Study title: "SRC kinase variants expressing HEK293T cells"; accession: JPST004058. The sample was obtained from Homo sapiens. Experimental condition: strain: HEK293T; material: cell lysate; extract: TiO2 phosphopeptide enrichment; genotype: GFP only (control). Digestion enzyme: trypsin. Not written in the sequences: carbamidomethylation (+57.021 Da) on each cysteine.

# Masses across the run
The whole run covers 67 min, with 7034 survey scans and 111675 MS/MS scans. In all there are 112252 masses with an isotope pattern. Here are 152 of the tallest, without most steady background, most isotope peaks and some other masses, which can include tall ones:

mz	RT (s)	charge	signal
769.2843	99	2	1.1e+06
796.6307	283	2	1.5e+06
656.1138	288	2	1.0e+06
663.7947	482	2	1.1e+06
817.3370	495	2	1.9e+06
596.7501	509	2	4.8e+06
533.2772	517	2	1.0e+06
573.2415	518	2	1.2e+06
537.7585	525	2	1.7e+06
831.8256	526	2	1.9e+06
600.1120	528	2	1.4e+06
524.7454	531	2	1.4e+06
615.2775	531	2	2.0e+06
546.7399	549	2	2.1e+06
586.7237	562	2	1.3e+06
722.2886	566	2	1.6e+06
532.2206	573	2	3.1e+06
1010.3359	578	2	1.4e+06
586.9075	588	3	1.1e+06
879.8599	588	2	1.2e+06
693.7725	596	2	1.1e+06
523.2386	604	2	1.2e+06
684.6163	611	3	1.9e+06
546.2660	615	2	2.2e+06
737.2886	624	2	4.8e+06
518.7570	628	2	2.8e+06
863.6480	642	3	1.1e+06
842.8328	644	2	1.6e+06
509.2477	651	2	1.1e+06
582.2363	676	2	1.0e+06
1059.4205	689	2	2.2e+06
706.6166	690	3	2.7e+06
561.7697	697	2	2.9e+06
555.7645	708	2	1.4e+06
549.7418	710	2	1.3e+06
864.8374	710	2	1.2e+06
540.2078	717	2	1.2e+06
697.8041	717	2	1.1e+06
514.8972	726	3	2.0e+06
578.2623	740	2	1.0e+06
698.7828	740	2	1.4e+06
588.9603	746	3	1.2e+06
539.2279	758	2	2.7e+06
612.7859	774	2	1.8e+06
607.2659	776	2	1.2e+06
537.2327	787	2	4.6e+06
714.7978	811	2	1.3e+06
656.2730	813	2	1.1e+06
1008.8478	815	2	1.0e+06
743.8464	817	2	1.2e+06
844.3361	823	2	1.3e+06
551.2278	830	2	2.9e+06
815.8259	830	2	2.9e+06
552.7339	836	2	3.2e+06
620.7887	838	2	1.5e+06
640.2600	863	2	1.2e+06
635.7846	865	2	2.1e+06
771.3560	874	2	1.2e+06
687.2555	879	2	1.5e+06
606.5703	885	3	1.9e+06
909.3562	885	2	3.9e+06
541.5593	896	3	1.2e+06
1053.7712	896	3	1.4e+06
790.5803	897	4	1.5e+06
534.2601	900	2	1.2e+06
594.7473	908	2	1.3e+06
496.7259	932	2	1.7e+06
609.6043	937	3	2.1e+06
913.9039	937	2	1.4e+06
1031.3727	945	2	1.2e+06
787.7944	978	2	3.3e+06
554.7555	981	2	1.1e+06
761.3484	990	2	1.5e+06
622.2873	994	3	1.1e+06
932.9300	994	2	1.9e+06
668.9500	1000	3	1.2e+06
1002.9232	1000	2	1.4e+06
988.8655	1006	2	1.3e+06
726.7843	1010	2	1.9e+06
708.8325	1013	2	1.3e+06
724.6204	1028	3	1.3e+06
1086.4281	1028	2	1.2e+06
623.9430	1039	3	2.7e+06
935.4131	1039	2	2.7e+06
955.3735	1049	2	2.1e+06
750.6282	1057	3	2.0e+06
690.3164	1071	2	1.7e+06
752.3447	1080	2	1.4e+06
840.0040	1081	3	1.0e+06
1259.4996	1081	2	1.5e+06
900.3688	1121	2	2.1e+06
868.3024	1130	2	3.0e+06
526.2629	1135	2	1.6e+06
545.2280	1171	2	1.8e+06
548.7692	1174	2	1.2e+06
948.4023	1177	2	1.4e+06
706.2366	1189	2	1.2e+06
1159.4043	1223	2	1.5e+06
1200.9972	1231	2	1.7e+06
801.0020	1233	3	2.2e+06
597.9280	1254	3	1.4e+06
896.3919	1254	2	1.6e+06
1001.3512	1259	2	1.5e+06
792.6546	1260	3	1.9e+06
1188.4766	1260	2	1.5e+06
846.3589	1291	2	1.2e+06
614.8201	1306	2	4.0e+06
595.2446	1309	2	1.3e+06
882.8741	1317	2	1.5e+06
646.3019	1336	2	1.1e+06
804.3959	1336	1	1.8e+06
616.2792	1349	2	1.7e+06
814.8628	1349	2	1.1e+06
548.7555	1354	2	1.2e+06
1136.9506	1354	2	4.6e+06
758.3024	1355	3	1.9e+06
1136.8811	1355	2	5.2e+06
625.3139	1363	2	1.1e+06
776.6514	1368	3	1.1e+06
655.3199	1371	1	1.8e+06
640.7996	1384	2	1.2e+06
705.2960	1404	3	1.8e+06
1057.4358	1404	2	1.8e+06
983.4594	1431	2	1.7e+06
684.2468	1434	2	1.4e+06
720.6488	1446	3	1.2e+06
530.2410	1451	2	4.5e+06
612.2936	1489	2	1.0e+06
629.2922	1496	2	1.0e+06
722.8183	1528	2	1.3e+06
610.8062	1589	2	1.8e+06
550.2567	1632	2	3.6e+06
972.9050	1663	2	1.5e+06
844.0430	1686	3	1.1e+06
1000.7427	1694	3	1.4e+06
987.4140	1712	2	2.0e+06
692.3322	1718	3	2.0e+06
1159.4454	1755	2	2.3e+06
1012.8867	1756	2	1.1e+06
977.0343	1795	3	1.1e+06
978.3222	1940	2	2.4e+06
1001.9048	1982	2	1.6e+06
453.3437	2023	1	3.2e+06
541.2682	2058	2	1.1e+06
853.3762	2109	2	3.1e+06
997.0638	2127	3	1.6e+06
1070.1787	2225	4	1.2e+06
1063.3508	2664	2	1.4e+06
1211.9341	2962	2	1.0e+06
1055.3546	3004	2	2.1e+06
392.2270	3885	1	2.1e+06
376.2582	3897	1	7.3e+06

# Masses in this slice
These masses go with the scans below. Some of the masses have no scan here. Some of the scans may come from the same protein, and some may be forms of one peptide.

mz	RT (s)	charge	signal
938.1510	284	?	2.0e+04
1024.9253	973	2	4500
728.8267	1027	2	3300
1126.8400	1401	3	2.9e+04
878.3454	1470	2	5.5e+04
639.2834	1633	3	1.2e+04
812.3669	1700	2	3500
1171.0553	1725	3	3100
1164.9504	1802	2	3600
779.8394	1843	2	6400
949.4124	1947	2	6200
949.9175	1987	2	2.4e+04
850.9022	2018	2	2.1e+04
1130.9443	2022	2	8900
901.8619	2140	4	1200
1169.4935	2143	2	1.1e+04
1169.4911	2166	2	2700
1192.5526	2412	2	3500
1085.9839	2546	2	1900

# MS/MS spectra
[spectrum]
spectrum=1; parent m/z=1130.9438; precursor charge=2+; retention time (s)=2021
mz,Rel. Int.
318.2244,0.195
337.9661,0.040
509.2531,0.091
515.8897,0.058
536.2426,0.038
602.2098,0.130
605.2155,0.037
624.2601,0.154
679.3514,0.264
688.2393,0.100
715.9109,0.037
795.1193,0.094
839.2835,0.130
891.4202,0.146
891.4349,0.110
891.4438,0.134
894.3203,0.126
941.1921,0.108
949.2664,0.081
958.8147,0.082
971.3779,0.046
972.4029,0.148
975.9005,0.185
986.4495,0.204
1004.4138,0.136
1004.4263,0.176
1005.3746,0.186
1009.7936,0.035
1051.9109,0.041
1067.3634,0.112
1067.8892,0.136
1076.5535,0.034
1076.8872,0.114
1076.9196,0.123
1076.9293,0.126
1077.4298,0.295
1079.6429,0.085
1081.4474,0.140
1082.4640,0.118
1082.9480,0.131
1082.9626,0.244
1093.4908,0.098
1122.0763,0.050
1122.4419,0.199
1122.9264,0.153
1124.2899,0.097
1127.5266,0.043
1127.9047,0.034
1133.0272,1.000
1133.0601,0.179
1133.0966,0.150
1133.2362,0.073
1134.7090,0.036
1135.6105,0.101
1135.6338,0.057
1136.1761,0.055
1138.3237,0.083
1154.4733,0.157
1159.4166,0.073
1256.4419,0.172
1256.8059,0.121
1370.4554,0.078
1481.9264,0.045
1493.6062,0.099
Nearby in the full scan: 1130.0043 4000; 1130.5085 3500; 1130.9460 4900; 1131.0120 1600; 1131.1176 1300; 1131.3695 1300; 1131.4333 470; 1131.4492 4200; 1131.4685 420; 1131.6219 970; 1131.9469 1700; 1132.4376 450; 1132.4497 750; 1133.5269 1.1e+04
Suggested sequence: MGMGNNYSGGYGT(+79.97)PDGLGGYGR (prob. 0.70); MGMGNNYSGGY(+79.97)GTPDGLGGYGR (prob. 0.10); MGMGNNYS(+79.97)GGYGTPDGLGGYGR (prob. 0.10)
Source protein: Heterogeneous nuclear ribonucleoprotein H3 (HNRNPH3, P31942)
Annotated peaks (first sequence):
679.3514: y(7)
1122.4419: parent-NH3 2+
894.3203: b(9)-H2O
891.4349: y(9)
1493.6062: y(15)
509.2531: y(5)
1370.4554: b(13)
971.3779: y(19) 2+
605.2155: b(6)

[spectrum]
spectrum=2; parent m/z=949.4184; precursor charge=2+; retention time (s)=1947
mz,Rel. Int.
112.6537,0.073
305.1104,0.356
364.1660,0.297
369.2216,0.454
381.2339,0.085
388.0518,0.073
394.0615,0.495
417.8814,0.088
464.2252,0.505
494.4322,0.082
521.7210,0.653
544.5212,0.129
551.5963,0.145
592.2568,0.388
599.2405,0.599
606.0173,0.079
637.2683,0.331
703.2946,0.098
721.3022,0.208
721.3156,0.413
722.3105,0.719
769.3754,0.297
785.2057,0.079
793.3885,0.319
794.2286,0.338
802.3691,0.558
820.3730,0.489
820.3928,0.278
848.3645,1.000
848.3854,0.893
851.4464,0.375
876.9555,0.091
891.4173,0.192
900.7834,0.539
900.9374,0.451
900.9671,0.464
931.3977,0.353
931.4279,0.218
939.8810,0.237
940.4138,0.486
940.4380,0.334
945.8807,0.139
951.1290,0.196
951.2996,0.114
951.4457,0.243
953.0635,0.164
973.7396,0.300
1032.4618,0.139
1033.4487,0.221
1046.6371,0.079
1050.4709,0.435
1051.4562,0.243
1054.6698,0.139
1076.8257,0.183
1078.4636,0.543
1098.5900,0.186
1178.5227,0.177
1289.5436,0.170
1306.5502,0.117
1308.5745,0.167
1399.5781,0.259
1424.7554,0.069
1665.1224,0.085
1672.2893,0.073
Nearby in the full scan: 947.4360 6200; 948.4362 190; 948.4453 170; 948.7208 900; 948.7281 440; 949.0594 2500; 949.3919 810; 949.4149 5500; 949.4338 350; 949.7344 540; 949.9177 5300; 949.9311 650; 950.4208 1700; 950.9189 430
Suggested sequence: SFEVEEVETPNST(+79.97)PPR (prob. 0.60); SFEVEEVETPNS(+79.97)TPPR (prob. 0.30)
Source protein: Septin-9 (SEPTIN9, Q9UHD8)
Annotated peaks (first sequence):
848.3645: y(7)
802.3691: b(7)-H2O
1078.4636: y(9)
820.3730: b(7)
940.4138: parent-H2O 2+
369.2216: y(3)
1050.4709: b(9)
592.2568: b(5)
851.4464: y(8)-H3PO4
931.3977: b(8)-H2O
637.2683: y(5)
721.3022: b(6)
1289.5436: y(11)-NH3
1032.4618: b(9)-H2O
1306.5502: y(11)
703.2946: b(6)-H2O

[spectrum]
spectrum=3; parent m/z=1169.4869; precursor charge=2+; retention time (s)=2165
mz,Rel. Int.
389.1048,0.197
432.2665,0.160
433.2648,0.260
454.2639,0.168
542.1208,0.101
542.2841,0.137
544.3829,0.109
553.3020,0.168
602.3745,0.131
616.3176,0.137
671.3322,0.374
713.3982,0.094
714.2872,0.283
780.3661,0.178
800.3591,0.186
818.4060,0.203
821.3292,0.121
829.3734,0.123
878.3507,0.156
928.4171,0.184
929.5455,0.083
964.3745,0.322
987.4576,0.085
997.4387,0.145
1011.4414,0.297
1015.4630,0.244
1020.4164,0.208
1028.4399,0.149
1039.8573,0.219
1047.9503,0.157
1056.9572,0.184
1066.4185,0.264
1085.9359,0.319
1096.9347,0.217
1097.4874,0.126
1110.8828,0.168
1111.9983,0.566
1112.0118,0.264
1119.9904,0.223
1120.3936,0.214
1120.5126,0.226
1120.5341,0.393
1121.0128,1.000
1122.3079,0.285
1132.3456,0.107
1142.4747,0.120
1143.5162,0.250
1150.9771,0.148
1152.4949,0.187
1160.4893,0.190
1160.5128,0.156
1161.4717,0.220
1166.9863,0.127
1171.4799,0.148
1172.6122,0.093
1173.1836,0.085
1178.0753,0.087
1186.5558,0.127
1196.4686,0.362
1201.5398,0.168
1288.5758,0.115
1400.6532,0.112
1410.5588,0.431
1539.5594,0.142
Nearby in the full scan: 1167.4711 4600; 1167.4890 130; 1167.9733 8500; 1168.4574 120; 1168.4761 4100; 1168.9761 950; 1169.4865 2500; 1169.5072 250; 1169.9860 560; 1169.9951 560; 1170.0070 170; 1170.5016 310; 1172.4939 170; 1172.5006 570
Suggested sequence: VAELEEEQSQGSSSYS(+79.97)DWVK (prob. 0.80); VAELEEEQSQGSSS(+79.97)YSDWVK (prob. 0.05)
Source protein: Microtubule-associated protein 1A (MAP1A, P78559)
Annotated peaks (first sequence):
1410.5588: y(12)
671.3322: b(6)
964.3745: y(7)
714.2872: y(5)
1143.5162: b(10)
1015.4630: b(9)
1120.5126: parent-H3PO4 2+
1160.4893: parent-H2O 2+
800.3591: b(7)
928.4171: b(8)
432.2665: y(3)
997.4387: b(9)-H2O
542.2841: b(5)
616.3176: y(5)-H3PO4
1097.4874: y(10)-H3PO4
987.4576: a(9)

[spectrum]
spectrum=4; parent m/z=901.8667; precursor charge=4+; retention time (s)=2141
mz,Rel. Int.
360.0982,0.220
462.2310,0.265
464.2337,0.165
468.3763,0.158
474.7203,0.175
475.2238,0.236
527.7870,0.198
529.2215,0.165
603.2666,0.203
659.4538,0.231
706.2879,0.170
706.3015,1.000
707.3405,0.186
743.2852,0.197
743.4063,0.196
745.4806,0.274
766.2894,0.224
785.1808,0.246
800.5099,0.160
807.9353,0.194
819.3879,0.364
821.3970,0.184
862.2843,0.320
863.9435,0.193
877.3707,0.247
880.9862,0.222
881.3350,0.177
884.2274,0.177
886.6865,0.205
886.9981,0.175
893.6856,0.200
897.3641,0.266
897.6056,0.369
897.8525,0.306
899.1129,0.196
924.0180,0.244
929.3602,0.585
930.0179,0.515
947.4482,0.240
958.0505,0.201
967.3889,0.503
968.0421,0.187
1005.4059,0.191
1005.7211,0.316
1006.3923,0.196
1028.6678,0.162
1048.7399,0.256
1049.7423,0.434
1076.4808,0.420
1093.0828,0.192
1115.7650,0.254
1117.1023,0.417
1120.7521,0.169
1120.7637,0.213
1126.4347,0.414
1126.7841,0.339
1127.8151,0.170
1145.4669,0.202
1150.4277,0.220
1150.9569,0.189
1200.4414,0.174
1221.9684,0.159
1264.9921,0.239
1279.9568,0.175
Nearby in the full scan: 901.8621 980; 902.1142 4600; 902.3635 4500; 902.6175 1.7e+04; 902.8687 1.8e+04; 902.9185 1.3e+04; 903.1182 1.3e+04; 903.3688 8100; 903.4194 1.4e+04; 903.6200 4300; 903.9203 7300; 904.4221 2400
Suggested sequence: NIDDAS(+79.97)QMDLFHRDSDDDQTEEQLDESEAR (prob. 0.70); NIDDASQMDLFHRDS(+79.97)DDDQTEEQLDESEAR (prob. 0.15)
Source protein: Claspin (CLSPN, Q9HAW4)
Annotated peaks (first sequence):
706.3015: y(6)
929.3602: b(23) 3+
1049.7423: y(26) 3+
1076.4808: y(9)
1126.4347: y(28) 3+
897.6056: parent-NH3 4+
819.3879: y(7)
897.8525: parent-NH3 4+ M+1
897.3641: parent-H2O 4+
462.2310: y(4)
877.3707: parent-H3PO4 4+
947.4482: y(8)
1264.9921: b(21) 2+
886.6865: b(22) 3+
603.2666: y(10) 2+
1005.4059: b(25) 3+
1200.4414: b(20) 2+
529.2215: b(5)

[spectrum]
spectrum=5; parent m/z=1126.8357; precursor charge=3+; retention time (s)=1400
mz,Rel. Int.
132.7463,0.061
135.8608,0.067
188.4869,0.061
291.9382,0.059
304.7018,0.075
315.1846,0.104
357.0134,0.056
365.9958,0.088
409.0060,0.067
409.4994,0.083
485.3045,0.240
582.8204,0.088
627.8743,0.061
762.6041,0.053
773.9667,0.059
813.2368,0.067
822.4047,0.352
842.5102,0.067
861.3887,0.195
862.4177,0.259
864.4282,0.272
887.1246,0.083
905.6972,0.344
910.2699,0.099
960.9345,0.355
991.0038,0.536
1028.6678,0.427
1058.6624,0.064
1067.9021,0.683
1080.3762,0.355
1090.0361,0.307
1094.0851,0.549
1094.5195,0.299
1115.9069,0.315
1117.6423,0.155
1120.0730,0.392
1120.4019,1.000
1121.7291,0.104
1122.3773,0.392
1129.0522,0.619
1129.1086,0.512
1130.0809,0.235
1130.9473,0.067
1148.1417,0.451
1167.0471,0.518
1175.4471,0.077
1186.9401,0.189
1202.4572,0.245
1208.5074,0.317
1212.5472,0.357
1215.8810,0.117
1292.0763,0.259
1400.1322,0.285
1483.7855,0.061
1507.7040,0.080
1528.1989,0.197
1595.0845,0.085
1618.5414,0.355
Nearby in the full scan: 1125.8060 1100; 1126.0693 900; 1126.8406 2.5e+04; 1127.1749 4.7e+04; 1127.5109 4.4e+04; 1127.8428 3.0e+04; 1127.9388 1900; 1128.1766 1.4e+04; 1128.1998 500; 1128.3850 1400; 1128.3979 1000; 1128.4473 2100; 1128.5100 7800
Suggested sequence: unidentified

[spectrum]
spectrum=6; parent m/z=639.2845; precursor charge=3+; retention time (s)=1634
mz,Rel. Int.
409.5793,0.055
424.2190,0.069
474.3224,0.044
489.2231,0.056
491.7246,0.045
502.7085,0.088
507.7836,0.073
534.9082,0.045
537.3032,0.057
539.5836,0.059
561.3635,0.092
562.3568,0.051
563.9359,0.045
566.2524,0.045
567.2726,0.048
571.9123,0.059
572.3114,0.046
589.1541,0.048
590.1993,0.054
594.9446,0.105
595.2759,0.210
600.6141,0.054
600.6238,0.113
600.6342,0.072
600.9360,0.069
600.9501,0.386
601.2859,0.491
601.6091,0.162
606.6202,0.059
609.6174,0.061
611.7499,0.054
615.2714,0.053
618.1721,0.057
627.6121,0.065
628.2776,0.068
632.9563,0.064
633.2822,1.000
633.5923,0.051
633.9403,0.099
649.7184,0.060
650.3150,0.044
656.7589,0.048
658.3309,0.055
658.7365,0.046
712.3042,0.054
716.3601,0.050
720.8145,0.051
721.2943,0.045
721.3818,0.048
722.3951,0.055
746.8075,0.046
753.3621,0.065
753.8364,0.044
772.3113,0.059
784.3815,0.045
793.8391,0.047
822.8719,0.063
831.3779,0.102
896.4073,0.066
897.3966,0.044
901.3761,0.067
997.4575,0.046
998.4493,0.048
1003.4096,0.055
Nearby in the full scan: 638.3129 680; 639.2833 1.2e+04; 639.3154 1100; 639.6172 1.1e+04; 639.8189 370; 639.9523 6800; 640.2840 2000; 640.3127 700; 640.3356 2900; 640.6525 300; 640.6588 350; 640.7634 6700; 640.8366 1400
Suggested sequence: QPSKLDEDDS(+79.97)CSLLTK (prob. 0.85)
Source protein: Claspin (CLSPN, Q9HAW4)
Annotated peaks:
633.2822: parent-H2O 3+
561.3635: y(5)
424.2190: b(4)-NH3
896.4073: b(8)-NH3
753.3621: y(13)-H3PO4 2+
606.6202: parent-H3PO4 3+
537.3032: b(5)-NH3
1003.4096: y(8)
721.3818: y(6)
793.8391: y(13)-NH3 2+
474.3224: y(4)

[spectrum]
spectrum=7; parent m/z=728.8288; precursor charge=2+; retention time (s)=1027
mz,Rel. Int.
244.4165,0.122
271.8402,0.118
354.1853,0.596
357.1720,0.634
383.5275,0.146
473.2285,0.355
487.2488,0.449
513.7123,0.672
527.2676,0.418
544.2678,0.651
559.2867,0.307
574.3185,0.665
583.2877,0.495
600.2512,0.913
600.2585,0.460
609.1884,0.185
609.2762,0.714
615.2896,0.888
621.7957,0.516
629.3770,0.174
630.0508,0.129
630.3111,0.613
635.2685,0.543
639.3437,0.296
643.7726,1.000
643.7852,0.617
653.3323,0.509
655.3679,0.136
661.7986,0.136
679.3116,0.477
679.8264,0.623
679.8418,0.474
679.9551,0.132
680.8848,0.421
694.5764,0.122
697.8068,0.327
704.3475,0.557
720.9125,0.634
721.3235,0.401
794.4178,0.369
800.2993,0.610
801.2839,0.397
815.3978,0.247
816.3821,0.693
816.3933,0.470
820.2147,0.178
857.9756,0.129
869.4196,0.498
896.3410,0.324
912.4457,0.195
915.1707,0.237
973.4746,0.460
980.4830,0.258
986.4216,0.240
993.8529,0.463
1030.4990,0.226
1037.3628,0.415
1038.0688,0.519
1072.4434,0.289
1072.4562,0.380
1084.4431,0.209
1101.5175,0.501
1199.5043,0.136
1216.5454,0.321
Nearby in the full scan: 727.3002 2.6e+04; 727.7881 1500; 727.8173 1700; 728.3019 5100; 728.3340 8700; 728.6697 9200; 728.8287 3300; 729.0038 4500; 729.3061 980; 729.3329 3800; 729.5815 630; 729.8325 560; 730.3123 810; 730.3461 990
Suggested sequence: VASAGSAISNAS(+79.97)GER (prob. 0.90); VASAGSAIS(+79.97)NASGER (prob. 0.05)
Source protein: E3 ubiquitin-protein ligase MIB1 (MIB1, Q86YT6)
Annotated peaks (first sequence):
643.7726: y(13) 2+
615.2896: y(6)-H3PO4
544.2678: b(7)
630.3111: y(14)-H3PO4 2+
800.2993: y(7)
635.2685: y(13)-NH3 2+
1101.5175: y(12)-H3PO4
679.8418: parent-H3PO4 2+
600.2585: y(12) 2+
973.4746: y(10)-H3PO4
473.2285: b(6)
896.3410: y(8)-NH3
639.3437: b(8)-H2O
815.3978: y(8)-H3PO4
1030.4990: y(11)-H3PO4
912.4457: b(11)-NH3
1199.5043: y(12)

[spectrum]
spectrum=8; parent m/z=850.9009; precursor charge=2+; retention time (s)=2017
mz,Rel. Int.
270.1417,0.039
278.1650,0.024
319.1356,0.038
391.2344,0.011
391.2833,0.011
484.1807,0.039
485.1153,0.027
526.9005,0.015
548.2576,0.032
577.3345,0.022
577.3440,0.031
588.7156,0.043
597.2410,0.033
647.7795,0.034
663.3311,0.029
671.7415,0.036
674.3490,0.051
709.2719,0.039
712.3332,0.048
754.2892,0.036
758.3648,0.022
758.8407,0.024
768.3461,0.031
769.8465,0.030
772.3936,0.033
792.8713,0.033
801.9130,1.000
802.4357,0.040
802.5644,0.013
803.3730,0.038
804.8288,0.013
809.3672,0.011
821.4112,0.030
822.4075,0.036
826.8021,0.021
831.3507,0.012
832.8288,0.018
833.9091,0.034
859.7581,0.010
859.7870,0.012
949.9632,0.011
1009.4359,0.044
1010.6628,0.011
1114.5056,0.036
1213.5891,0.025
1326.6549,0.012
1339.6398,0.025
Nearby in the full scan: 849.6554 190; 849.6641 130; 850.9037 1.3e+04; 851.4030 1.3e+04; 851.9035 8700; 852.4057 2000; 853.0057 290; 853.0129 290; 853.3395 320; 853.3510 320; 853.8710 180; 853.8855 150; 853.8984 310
Suggested sequence: S(+79.97)VSQERLEDSVLMK (prob. 0.60); SVS(+79.97)QERLEDSVLMK (prob. 0.25)
Source protein: Rho GTPase-activating protein 21 (ARHGAP21, Q5T5U3)
Annotated peaks (first sequence):
801.9130: parent-H3PO4 2+
674.3490: y(11) 2+
712.3332: b(12) 2+
1009.4359: b(8)
597.2410: b(10)-H2O 2+
821.4112: y(7)
663.3311: b(12)-H3PO4 2+
577.3345: y(5)
391.2344: y(3)

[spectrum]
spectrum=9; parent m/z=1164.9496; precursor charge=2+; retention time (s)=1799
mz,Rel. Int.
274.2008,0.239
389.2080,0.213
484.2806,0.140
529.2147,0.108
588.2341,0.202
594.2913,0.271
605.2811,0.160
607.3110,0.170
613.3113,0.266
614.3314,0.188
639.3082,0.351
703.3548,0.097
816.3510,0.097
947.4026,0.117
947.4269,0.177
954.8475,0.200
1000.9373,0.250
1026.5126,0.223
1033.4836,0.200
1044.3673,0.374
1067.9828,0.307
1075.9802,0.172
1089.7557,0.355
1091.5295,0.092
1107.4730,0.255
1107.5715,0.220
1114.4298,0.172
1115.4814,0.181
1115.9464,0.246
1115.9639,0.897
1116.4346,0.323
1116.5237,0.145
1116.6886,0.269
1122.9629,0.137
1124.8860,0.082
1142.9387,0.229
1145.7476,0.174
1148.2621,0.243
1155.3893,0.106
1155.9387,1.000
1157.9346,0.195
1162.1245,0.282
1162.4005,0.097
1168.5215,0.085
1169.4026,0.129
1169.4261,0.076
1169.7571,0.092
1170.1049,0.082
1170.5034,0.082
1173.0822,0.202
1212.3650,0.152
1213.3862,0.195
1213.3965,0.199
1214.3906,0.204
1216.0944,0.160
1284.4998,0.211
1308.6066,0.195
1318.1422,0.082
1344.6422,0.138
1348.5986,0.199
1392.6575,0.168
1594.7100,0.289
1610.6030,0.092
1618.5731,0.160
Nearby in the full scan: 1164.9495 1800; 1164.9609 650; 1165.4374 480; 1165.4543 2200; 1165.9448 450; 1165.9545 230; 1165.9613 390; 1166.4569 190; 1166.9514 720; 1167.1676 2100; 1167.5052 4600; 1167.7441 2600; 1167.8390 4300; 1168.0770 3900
Suggested sequence: LQELESCSGLGS(+79.97)TS(+79.97)DDTDVR (prob. 0.40); LQELESCSGLGS(+79.97)T(+79.97)SDDTDVR (prob. 0.20); LQELESCSGLGST(+79.97)S(+79.97)DDTDVR (prob. 0.20)
Source protein: GTPase-activating protein and VPS9 domain-containing protein 1 (GAPVD1, Q14C86)
Annotated peaks (first sequence):
1155.9387: parent-H2O 2+
1044.3673: y(18) 2+
613.3113: b(5)
1115.9464: parent-H3PO4 2+
389.2080: y(3)
1284.4998: y(12)-H3PO4
605.2811: y(5)
1618.5731: y(15)-H3PO4
1212.3650: y(10)
947.4026: b(8)

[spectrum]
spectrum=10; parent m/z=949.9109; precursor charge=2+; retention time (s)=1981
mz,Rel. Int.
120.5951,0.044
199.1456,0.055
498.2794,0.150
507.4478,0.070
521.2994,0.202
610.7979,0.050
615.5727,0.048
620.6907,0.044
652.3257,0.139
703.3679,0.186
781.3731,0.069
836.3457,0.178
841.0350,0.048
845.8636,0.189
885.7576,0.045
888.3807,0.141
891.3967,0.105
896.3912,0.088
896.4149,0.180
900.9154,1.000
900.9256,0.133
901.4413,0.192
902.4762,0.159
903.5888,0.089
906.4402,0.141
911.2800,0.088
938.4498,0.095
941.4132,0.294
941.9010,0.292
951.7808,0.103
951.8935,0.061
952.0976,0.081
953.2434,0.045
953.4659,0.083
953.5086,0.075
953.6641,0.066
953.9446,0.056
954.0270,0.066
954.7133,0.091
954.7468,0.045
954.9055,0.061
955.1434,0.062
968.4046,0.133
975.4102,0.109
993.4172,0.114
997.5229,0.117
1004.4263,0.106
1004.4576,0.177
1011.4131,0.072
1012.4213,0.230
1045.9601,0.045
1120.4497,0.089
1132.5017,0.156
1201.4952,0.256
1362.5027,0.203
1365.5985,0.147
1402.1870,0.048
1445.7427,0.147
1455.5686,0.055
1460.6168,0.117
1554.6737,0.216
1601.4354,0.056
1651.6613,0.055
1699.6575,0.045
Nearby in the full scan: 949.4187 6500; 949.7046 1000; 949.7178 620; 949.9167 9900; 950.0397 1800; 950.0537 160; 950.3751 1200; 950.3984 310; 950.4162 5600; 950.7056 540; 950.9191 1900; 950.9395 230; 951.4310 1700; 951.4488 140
Suggested sequence: (-17.03)-QPSKLDEDDSCSLLT(+79.97)K (prob. 0.50); (-17.03)-QPSKLDEDDSCS(+79.97)LLTK (prob. 0.20); (-17.03)-QPSKLDEDDS(+79.97)CSLLTK (prob. 0.15)
Source protein: Claspin (CLSPN, Q9HAW4)
Annotated peaks (first sequence):
900.9154: parent-H3PO4 2+
1554.6737: b(14)-NH3
1362.5027: y(11)
845.8636: y(14) 2+
703.3679: y(6)-H3PO4
888.3807: y(7)
652.3257: b(6)
993.4172: b(9)-H2O
896.3912: b(8)
1011.4131: b(9)
781.3731: b(7)

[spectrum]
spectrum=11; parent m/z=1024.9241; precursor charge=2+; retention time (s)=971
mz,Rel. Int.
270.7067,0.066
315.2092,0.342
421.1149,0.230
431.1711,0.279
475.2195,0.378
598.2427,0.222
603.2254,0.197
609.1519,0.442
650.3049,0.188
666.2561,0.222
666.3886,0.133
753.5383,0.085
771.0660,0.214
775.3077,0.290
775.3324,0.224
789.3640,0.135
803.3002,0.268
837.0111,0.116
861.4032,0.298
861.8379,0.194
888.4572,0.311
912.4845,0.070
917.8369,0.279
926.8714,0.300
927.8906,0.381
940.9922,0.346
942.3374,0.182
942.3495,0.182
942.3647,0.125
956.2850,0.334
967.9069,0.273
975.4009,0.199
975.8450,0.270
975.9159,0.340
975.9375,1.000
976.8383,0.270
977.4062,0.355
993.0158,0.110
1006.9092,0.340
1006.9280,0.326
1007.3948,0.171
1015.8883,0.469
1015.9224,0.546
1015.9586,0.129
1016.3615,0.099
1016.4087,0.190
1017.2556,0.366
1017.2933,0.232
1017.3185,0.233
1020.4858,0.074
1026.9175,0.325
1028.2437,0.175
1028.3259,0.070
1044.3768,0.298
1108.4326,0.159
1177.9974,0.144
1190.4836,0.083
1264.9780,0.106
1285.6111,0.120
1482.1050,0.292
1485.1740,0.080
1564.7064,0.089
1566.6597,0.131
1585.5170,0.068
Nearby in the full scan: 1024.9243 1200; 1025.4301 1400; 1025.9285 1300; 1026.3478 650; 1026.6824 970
Suggested sequence: GHNSSNS(+79.97)PSLQAGGAEGAGDR (prob. 0.40); GHNS(+79.97)SNSPSLQAGGAEGAGDR (prob. 0.30); GHNSS(+79.97)NSPSLQAGGAEGAGDR (prob. 0.20)
Source protein: Isoform 6 of Ankyrin repeat and KH domain-containing protein 1 (ANKHD1, Q8IWZ3-6)
Annotated peaks (first sequence):
975.9375: parent-H3PO4 2+
1015.9224: parent-H2O 2+
927.8906: y(19) 2+
475.2195: y(5)
1044.3768: b(10)-NH3
775.3077: y(16)-NH3 2+
666.2561: b(7)-H3PO4
1016.4087: parent-NH3 2+
789.3640: y(9)
1566.6597: y(16)
1285.6111: y(14)

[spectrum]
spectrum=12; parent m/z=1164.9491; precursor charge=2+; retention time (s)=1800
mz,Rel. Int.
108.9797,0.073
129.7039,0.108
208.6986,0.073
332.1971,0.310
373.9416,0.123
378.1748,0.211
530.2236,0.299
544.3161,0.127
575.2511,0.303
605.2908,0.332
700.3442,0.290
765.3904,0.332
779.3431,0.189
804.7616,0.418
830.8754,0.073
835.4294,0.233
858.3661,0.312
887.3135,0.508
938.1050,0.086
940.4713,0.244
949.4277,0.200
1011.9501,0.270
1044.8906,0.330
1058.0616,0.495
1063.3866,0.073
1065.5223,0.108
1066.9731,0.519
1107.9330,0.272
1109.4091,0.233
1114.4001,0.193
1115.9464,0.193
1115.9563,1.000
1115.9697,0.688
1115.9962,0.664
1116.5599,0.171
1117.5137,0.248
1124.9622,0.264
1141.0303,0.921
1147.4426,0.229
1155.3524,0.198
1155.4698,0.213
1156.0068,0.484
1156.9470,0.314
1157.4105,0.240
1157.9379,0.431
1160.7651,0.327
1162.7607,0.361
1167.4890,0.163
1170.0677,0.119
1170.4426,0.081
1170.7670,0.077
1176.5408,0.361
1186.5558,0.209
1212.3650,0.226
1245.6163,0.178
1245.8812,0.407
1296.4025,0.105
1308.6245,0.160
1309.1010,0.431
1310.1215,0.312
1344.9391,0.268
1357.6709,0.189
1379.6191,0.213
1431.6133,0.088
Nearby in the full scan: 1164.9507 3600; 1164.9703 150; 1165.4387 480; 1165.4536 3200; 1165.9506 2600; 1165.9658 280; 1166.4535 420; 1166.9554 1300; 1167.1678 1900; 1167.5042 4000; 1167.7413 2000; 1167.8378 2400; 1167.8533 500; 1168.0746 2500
Suggested sequence: LQELESCSGLGS(+79.97)TS(+79.97)DDTDVR (prob. 0.40); LQELESCSGLGST(+79.97)S(+79.97)DDTDVR (prob. 0.15); LQELESCSGLGS(+79.97)TSDDT(+79.97)DVR (prob. 0.10); LQELESCSGLGSTS(+79.97)DDT(+79.97)DVR (prob. 0.10)
Source protein: GTPase-activating protein and VPS9 domain-containing protein 1 (GAPVD1, Q14C86), if the peptide is right
Annotated peaks (first sequence):
1115.9563: parent-H3PO4 2+
887.3135: y(7)
605.2908: y(5)
700.3442: b(6)
1117.5137: b(10)
1212.3650: y(10)
1155.3524: y(9)
1114.4001: y(10)-H3PO4

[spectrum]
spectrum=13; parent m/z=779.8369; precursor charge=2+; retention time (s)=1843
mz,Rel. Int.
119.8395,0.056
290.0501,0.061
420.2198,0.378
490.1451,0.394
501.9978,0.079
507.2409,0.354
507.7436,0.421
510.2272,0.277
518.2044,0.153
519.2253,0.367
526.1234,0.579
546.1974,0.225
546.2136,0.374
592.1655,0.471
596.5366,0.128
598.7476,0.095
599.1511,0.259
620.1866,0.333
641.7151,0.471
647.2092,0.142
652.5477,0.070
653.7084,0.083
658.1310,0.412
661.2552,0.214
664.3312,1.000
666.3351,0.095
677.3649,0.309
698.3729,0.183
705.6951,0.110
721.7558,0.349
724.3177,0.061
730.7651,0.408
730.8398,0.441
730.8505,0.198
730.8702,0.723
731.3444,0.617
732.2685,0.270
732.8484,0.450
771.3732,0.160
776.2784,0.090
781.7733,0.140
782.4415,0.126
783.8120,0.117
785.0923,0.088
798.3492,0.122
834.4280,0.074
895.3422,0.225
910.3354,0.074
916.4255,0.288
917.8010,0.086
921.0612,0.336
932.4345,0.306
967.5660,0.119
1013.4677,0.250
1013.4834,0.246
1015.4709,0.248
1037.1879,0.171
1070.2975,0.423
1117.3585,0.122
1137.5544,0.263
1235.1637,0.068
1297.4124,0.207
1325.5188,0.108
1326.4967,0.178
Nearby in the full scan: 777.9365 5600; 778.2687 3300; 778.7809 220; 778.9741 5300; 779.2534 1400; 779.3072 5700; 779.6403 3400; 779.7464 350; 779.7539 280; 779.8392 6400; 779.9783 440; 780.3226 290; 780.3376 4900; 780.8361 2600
Suggested sequence: unknown

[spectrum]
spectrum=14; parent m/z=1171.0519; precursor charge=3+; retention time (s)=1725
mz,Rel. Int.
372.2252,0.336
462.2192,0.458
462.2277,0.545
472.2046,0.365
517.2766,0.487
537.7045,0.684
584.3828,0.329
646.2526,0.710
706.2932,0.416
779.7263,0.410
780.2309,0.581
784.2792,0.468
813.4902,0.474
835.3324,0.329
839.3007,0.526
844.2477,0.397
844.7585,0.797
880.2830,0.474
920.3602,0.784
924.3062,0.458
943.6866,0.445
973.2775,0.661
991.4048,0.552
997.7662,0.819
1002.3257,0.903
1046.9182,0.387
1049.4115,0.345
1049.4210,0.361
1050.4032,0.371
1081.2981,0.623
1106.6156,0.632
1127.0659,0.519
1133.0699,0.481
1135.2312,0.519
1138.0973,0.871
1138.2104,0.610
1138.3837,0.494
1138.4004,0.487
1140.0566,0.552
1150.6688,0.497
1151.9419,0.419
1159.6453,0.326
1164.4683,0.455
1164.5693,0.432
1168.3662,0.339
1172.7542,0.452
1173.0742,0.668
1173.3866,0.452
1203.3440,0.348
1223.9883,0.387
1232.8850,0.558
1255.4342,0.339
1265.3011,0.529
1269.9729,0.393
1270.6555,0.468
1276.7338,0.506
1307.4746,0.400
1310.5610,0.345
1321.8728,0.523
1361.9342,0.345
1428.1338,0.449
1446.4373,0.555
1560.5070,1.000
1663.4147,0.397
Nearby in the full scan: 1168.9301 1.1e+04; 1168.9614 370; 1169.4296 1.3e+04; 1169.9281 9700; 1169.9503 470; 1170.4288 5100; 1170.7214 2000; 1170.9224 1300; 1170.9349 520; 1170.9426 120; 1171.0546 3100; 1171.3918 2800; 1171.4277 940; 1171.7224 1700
Suggested sequence: LDNEDGFEEEEEEEEEMT(+79.97)DES(+79.97)EEDGEEK as its M+1 isotope (prob. 0.90)
Source protein: Claspin (CLSPN, Q9HAW4)
Annotated peaks:
1002.3257: y(8)
920.3602: b(8)
973.2775: y(15) 2+
780.2309: y(12) 2+ M+1
462.2192: y(4)
924.3062: y(15)-H3PO4 2+
706.2932: y(6)
779.7263: y(12) 2+
1307.4746: b(11)
844.2477: y(13) 2+
472.2046: b(4)
1049.4115: b(9)
835.3324: y(7)

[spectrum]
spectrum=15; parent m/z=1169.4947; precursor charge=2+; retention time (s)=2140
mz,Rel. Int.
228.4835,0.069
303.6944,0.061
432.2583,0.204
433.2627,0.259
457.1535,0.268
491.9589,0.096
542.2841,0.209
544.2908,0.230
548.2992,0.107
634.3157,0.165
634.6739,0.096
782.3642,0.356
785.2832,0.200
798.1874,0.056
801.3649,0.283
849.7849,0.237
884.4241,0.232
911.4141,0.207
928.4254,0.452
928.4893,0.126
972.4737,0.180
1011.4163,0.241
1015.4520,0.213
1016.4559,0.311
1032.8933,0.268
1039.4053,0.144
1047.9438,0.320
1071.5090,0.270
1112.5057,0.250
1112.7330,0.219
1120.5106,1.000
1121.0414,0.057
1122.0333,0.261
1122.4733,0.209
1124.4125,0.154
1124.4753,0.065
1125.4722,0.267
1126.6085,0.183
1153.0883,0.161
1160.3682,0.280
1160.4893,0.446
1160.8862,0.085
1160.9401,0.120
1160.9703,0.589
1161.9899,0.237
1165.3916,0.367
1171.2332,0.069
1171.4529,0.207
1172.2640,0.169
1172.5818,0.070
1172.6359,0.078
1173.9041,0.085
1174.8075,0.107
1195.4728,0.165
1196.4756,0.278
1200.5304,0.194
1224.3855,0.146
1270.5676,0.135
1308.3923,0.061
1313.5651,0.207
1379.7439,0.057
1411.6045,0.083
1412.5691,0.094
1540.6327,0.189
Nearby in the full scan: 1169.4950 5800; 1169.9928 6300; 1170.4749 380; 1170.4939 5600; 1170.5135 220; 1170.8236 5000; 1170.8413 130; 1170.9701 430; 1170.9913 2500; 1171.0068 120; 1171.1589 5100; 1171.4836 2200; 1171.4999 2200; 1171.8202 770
Suggested sequence: VAELEEEQSQGSS(+79.97)SYSDWVK (prob. 0.55); VAELEEEQSQGS(+79.97)SSYSDWVK (prob. 0.20); VAELEEEQSQGSSS(+79.97)YSDWVK (prob. 0.10)
Source protein: Microtubule-associated protein 1A (MAP1A, P78559)
Annotated peaks (first sequence):
1120.5106: parent-H3PO4 2+
1160.9703: parent-NH3 2+
928.4254: b(8)
1160.4893: parent-H2O 2+
782.3642: b(7)-H2O
1011.4163: y(17)-NH3 2+
884.4241: y(7)
1015.4520: b(9)
542.2841: b(5)
911.4141: b(8)-NH3
432.2583: y(3)
1200.5304: b(11)
634.3157: y(5)
1195.4728: y(10)

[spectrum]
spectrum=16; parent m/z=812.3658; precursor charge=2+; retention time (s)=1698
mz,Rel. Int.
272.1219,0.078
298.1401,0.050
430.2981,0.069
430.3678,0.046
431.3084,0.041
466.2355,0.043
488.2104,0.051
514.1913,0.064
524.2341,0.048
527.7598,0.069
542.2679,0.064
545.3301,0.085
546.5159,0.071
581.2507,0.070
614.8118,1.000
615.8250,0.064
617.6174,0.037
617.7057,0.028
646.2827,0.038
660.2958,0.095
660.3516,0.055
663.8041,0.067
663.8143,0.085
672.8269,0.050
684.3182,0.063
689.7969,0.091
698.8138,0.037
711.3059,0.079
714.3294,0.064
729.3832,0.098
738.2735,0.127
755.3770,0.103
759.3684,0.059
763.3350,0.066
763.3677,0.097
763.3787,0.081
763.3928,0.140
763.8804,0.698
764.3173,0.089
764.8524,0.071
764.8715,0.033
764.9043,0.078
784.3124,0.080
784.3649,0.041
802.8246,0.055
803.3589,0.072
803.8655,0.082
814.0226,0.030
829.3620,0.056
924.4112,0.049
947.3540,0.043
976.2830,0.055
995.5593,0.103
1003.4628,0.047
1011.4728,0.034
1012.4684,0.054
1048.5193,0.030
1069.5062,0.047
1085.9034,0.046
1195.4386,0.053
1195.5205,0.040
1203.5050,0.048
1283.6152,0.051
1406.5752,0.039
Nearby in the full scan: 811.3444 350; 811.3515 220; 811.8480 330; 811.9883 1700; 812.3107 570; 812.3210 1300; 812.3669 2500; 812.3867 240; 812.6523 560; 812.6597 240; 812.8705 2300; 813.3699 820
Suggested sequence: S(+79.97)LDPADERDDVLAK (prob. 0.99)
Source protein: Transcriptional repressor p66-beta (GATAD2B, Q8WXI9)
Annotated peaks:
614.8118: y(11) 2+
545.3301: y(5)
663.8143: y(12)-NH3 2+
803.8655: parent-NH3 2+
763.3787: parent-H3PO4 2+
803.3589: parent-H2O 2+
581.2507: b(6)-H3PO4
430.2981: y(4)
660.3516: y(6)
298.1401: b(3)-H3PO4
466.2355: b(5)-H3PO4
947.3540: b(8)-NH3
1195.5205: b(11)-H3PO4
1406.5752: b(12)

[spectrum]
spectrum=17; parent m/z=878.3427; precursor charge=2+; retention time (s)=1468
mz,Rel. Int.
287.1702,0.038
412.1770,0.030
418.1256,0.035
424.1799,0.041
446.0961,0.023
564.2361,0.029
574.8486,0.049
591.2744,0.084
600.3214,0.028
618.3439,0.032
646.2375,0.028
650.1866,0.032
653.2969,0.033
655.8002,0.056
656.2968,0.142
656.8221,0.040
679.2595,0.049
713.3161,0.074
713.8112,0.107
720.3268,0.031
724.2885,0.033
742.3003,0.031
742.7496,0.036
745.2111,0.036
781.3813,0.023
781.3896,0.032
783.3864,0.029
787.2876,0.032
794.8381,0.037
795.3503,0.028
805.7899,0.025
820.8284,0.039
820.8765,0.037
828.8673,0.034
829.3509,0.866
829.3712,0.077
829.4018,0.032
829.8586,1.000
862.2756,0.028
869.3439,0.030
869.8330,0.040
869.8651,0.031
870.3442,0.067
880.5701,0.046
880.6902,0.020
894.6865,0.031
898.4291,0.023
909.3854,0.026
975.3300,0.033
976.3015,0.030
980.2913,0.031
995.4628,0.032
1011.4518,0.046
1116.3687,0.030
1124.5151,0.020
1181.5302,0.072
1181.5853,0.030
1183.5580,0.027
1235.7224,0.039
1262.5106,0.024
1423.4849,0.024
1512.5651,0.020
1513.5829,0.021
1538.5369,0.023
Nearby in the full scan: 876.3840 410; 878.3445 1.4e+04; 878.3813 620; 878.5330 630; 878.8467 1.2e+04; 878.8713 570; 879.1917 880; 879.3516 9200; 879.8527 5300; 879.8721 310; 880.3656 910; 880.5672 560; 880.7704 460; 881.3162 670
Suggested sequence: S(+79.97)YDEGLDDYREDAK (prob. 0.95)
Source protein: Rho GTPase-activating protein 21 (ARHGAP21, Q5T5U3)
Annotated peaks:
829.8586: parent-H3PO4 2+ M+1
829.3509: parent-H3PO4 2+
713.8112: y(12) 2+ M+1
591.2744: y(10) 2+
713.3161: y(12) 2+
1181.5302: y(10)
655.8002: y(11) 2+
1011.4518: y(8)
869.8330: parent-NH3 2+
794.8381: y(13) 2+
869.3439: parent-H2O 2+
564.2361: DYRE internal
600.3214: y(5)-H2O
1423.4849: b(11)
446.0961: b(3)
781.3813: y(6)
1538.5369: b(12)
1124.5151: y(9)

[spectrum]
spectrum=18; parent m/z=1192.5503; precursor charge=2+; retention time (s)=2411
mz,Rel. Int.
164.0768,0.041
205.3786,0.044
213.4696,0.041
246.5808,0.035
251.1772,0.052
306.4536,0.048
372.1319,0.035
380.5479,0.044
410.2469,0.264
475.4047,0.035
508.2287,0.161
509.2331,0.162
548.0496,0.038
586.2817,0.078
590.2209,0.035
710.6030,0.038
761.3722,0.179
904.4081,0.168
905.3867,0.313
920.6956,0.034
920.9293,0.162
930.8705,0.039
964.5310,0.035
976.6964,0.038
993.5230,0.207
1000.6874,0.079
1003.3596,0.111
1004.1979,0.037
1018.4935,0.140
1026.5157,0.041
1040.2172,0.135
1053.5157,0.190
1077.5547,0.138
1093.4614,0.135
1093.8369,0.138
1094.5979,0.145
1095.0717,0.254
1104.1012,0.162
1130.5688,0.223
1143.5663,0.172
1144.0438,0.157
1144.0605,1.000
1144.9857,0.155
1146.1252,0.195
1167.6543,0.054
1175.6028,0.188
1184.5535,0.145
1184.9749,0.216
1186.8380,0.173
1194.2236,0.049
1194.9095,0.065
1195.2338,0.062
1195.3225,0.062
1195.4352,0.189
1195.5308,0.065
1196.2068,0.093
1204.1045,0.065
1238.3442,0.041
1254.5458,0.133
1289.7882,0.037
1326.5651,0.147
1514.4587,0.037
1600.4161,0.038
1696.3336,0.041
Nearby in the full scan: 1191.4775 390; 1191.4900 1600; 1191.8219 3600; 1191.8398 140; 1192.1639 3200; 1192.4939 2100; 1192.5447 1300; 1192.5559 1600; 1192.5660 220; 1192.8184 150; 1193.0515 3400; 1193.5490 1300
Suggested sequence: GRLT(+79.97)PSPDIIVLSDNEASS(+79.97)PR (prob. 0.40); GRLT(+79.97)PSPDIIVLSDNEAS(+79.97)SPR (prob. 0.10); GRLT(+79.97)PSPDIIVLS(+79.97)DNEASSPR (prob. 0.05)
Source protein: Transcriptional repressor p66-beta (GATAD2B, Q8WXI9), if the peptide is right
Annotated peaks (first sequence):
410.2469: b(4)-H3PO4
1130.5688: b(10)
1143.5663: parent-H3PO4 2+
904.4081: b(8)
920.9293: b(17)-H2O 2+
508.2287: b(4)
1254.5458: y(11)

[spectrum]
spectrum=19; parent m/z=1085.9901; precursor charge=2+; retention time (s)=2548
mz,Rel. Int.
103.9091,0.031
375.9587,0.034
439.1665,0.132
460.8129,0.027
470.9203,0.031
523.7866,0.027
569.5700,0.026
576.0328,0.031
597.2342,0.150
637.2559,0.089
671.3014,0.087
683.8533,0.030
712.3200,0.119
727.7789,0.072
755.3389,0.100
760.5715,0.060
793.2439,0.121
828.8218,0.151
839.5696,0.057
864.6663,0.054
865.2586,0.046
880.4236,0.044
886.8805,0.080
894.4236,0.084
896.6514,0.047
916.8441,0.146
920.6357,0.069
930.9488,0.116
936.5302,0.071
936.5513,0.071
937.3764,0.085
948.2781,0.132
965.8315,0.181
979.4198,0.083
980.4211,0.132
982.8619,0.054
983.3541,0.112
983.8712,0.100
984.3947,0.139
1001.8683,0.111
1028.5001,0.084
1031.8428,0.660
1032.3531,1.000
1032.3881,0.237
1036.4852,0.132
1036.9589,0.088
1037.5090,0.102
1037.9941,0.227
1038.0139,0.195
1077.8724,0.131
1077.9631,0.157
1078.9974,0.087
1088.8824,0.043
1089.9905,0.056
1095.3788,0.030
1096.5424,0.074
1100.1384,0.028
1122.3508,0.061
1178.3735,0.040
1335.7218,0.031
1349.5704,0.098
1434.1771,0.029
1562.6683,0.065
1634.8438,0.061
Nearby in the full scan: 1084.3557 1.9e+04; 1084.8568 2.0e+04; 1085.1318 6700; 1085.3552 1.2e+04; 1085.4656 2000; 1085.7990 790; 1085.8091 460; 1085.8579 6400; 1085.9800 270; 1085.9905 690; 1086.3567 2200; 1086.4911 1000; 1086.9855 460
Suggested sequence: LTPSPDIIVLS(+79.97)DNEASS(+79.97)PR (prob. 0.80)
Source protein: Transcriptional repressor p66-beta (GATAD2B, Q8WXI9), if the peptide is right
Annotated peaks:
597.2342: y(5)
439.1665: y(3)
886.8805: y(15) 2+
936.5302: b(9)
1122.3508: y(9)

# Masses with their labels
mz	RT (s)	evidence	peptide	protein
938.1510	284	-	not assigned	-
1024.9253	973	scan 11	GHNSSNS(+79.97)PSLQAGGAEGAGDR (site uncertain)	ANKHD1
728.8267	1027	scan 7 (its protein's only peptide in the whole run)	VASAGSAISNAS(+79.97)GER (site uncertain)	MIB1 (rests on one peptide)
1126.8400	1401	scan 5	not assigned	-
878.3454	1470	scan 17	S(+79.97)YDEGLDDYREDAK	ARHGAP21
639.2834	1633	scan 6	QPSKLDEDDS(+79.97)CSLLTK	CLSPN
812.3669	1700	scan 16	S(+79.97)LDPADERDDVLAK	GATAD2B
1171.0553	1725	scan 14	LDNEDGFEEEEEEEEEMT(+79.97)DES(+79.97)EEDGEEK as its M+1 isotope	CLSPN
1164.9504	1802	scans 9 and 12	LQELESCSGLGS(+79.97)TS(+79.97)DDTDVR (site uncertain)	GAPVD1
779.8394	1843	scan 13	not assigned	-
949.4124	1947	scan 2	SFEVEEVETPNST(+79.97)PPR (site uncertain)	SEPTIN9
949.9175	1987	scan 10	(-17.03)-QPSKLDEDDSCSLLT(+79.97)K (site uncertain)	CLSPN
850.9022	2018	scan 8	S(+79.97)VSQERLEDSVLMK (site uncertain)	ARHGAP21
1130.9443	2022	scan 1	MGMGNNYSGGYGT(+79.97)PDGLGGYGR (site uncertain)	HNRNPH3
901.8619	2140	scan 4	NIDDAS(+79.97)QMDLFHRDSDDDQTEEQLDESEAR (site uncertain)	CLSPN
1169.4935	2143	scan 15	VAELEEEQSQGSS(+79.97)SYSDWVK (site uncertain)	MAP1A
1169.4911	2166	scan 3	VAELEEEQSQGSSSYS(+79.97)DWVK (site uncertain)	MAP1A
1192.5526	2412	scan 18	GRLT(+79.97)PSPDIIVLSDNEASS(+79.97)PR (only a guess)	GATAD2B, if the peptide is right
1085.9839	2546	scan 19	LTPSPDIIVLS(+79.97)DNEASS(+79.97)PR (uncertain)	GATAD2B, if the peptide is right

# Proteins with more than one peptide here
- Scans 4, 6, 10 and 14: 3 peptides of Claspin (CLSPN, Q9HAW4). These scans cover residues 622-649, 753-768 and 1142-1171 of its 1339 residues.
- Scans 8 and 17: 2 peptides of Rho GTPase-activating protein 21 (ARHGAP21, Q5T5U3). These scans cover residues 457-470 and 881-894 of its 1958 residues.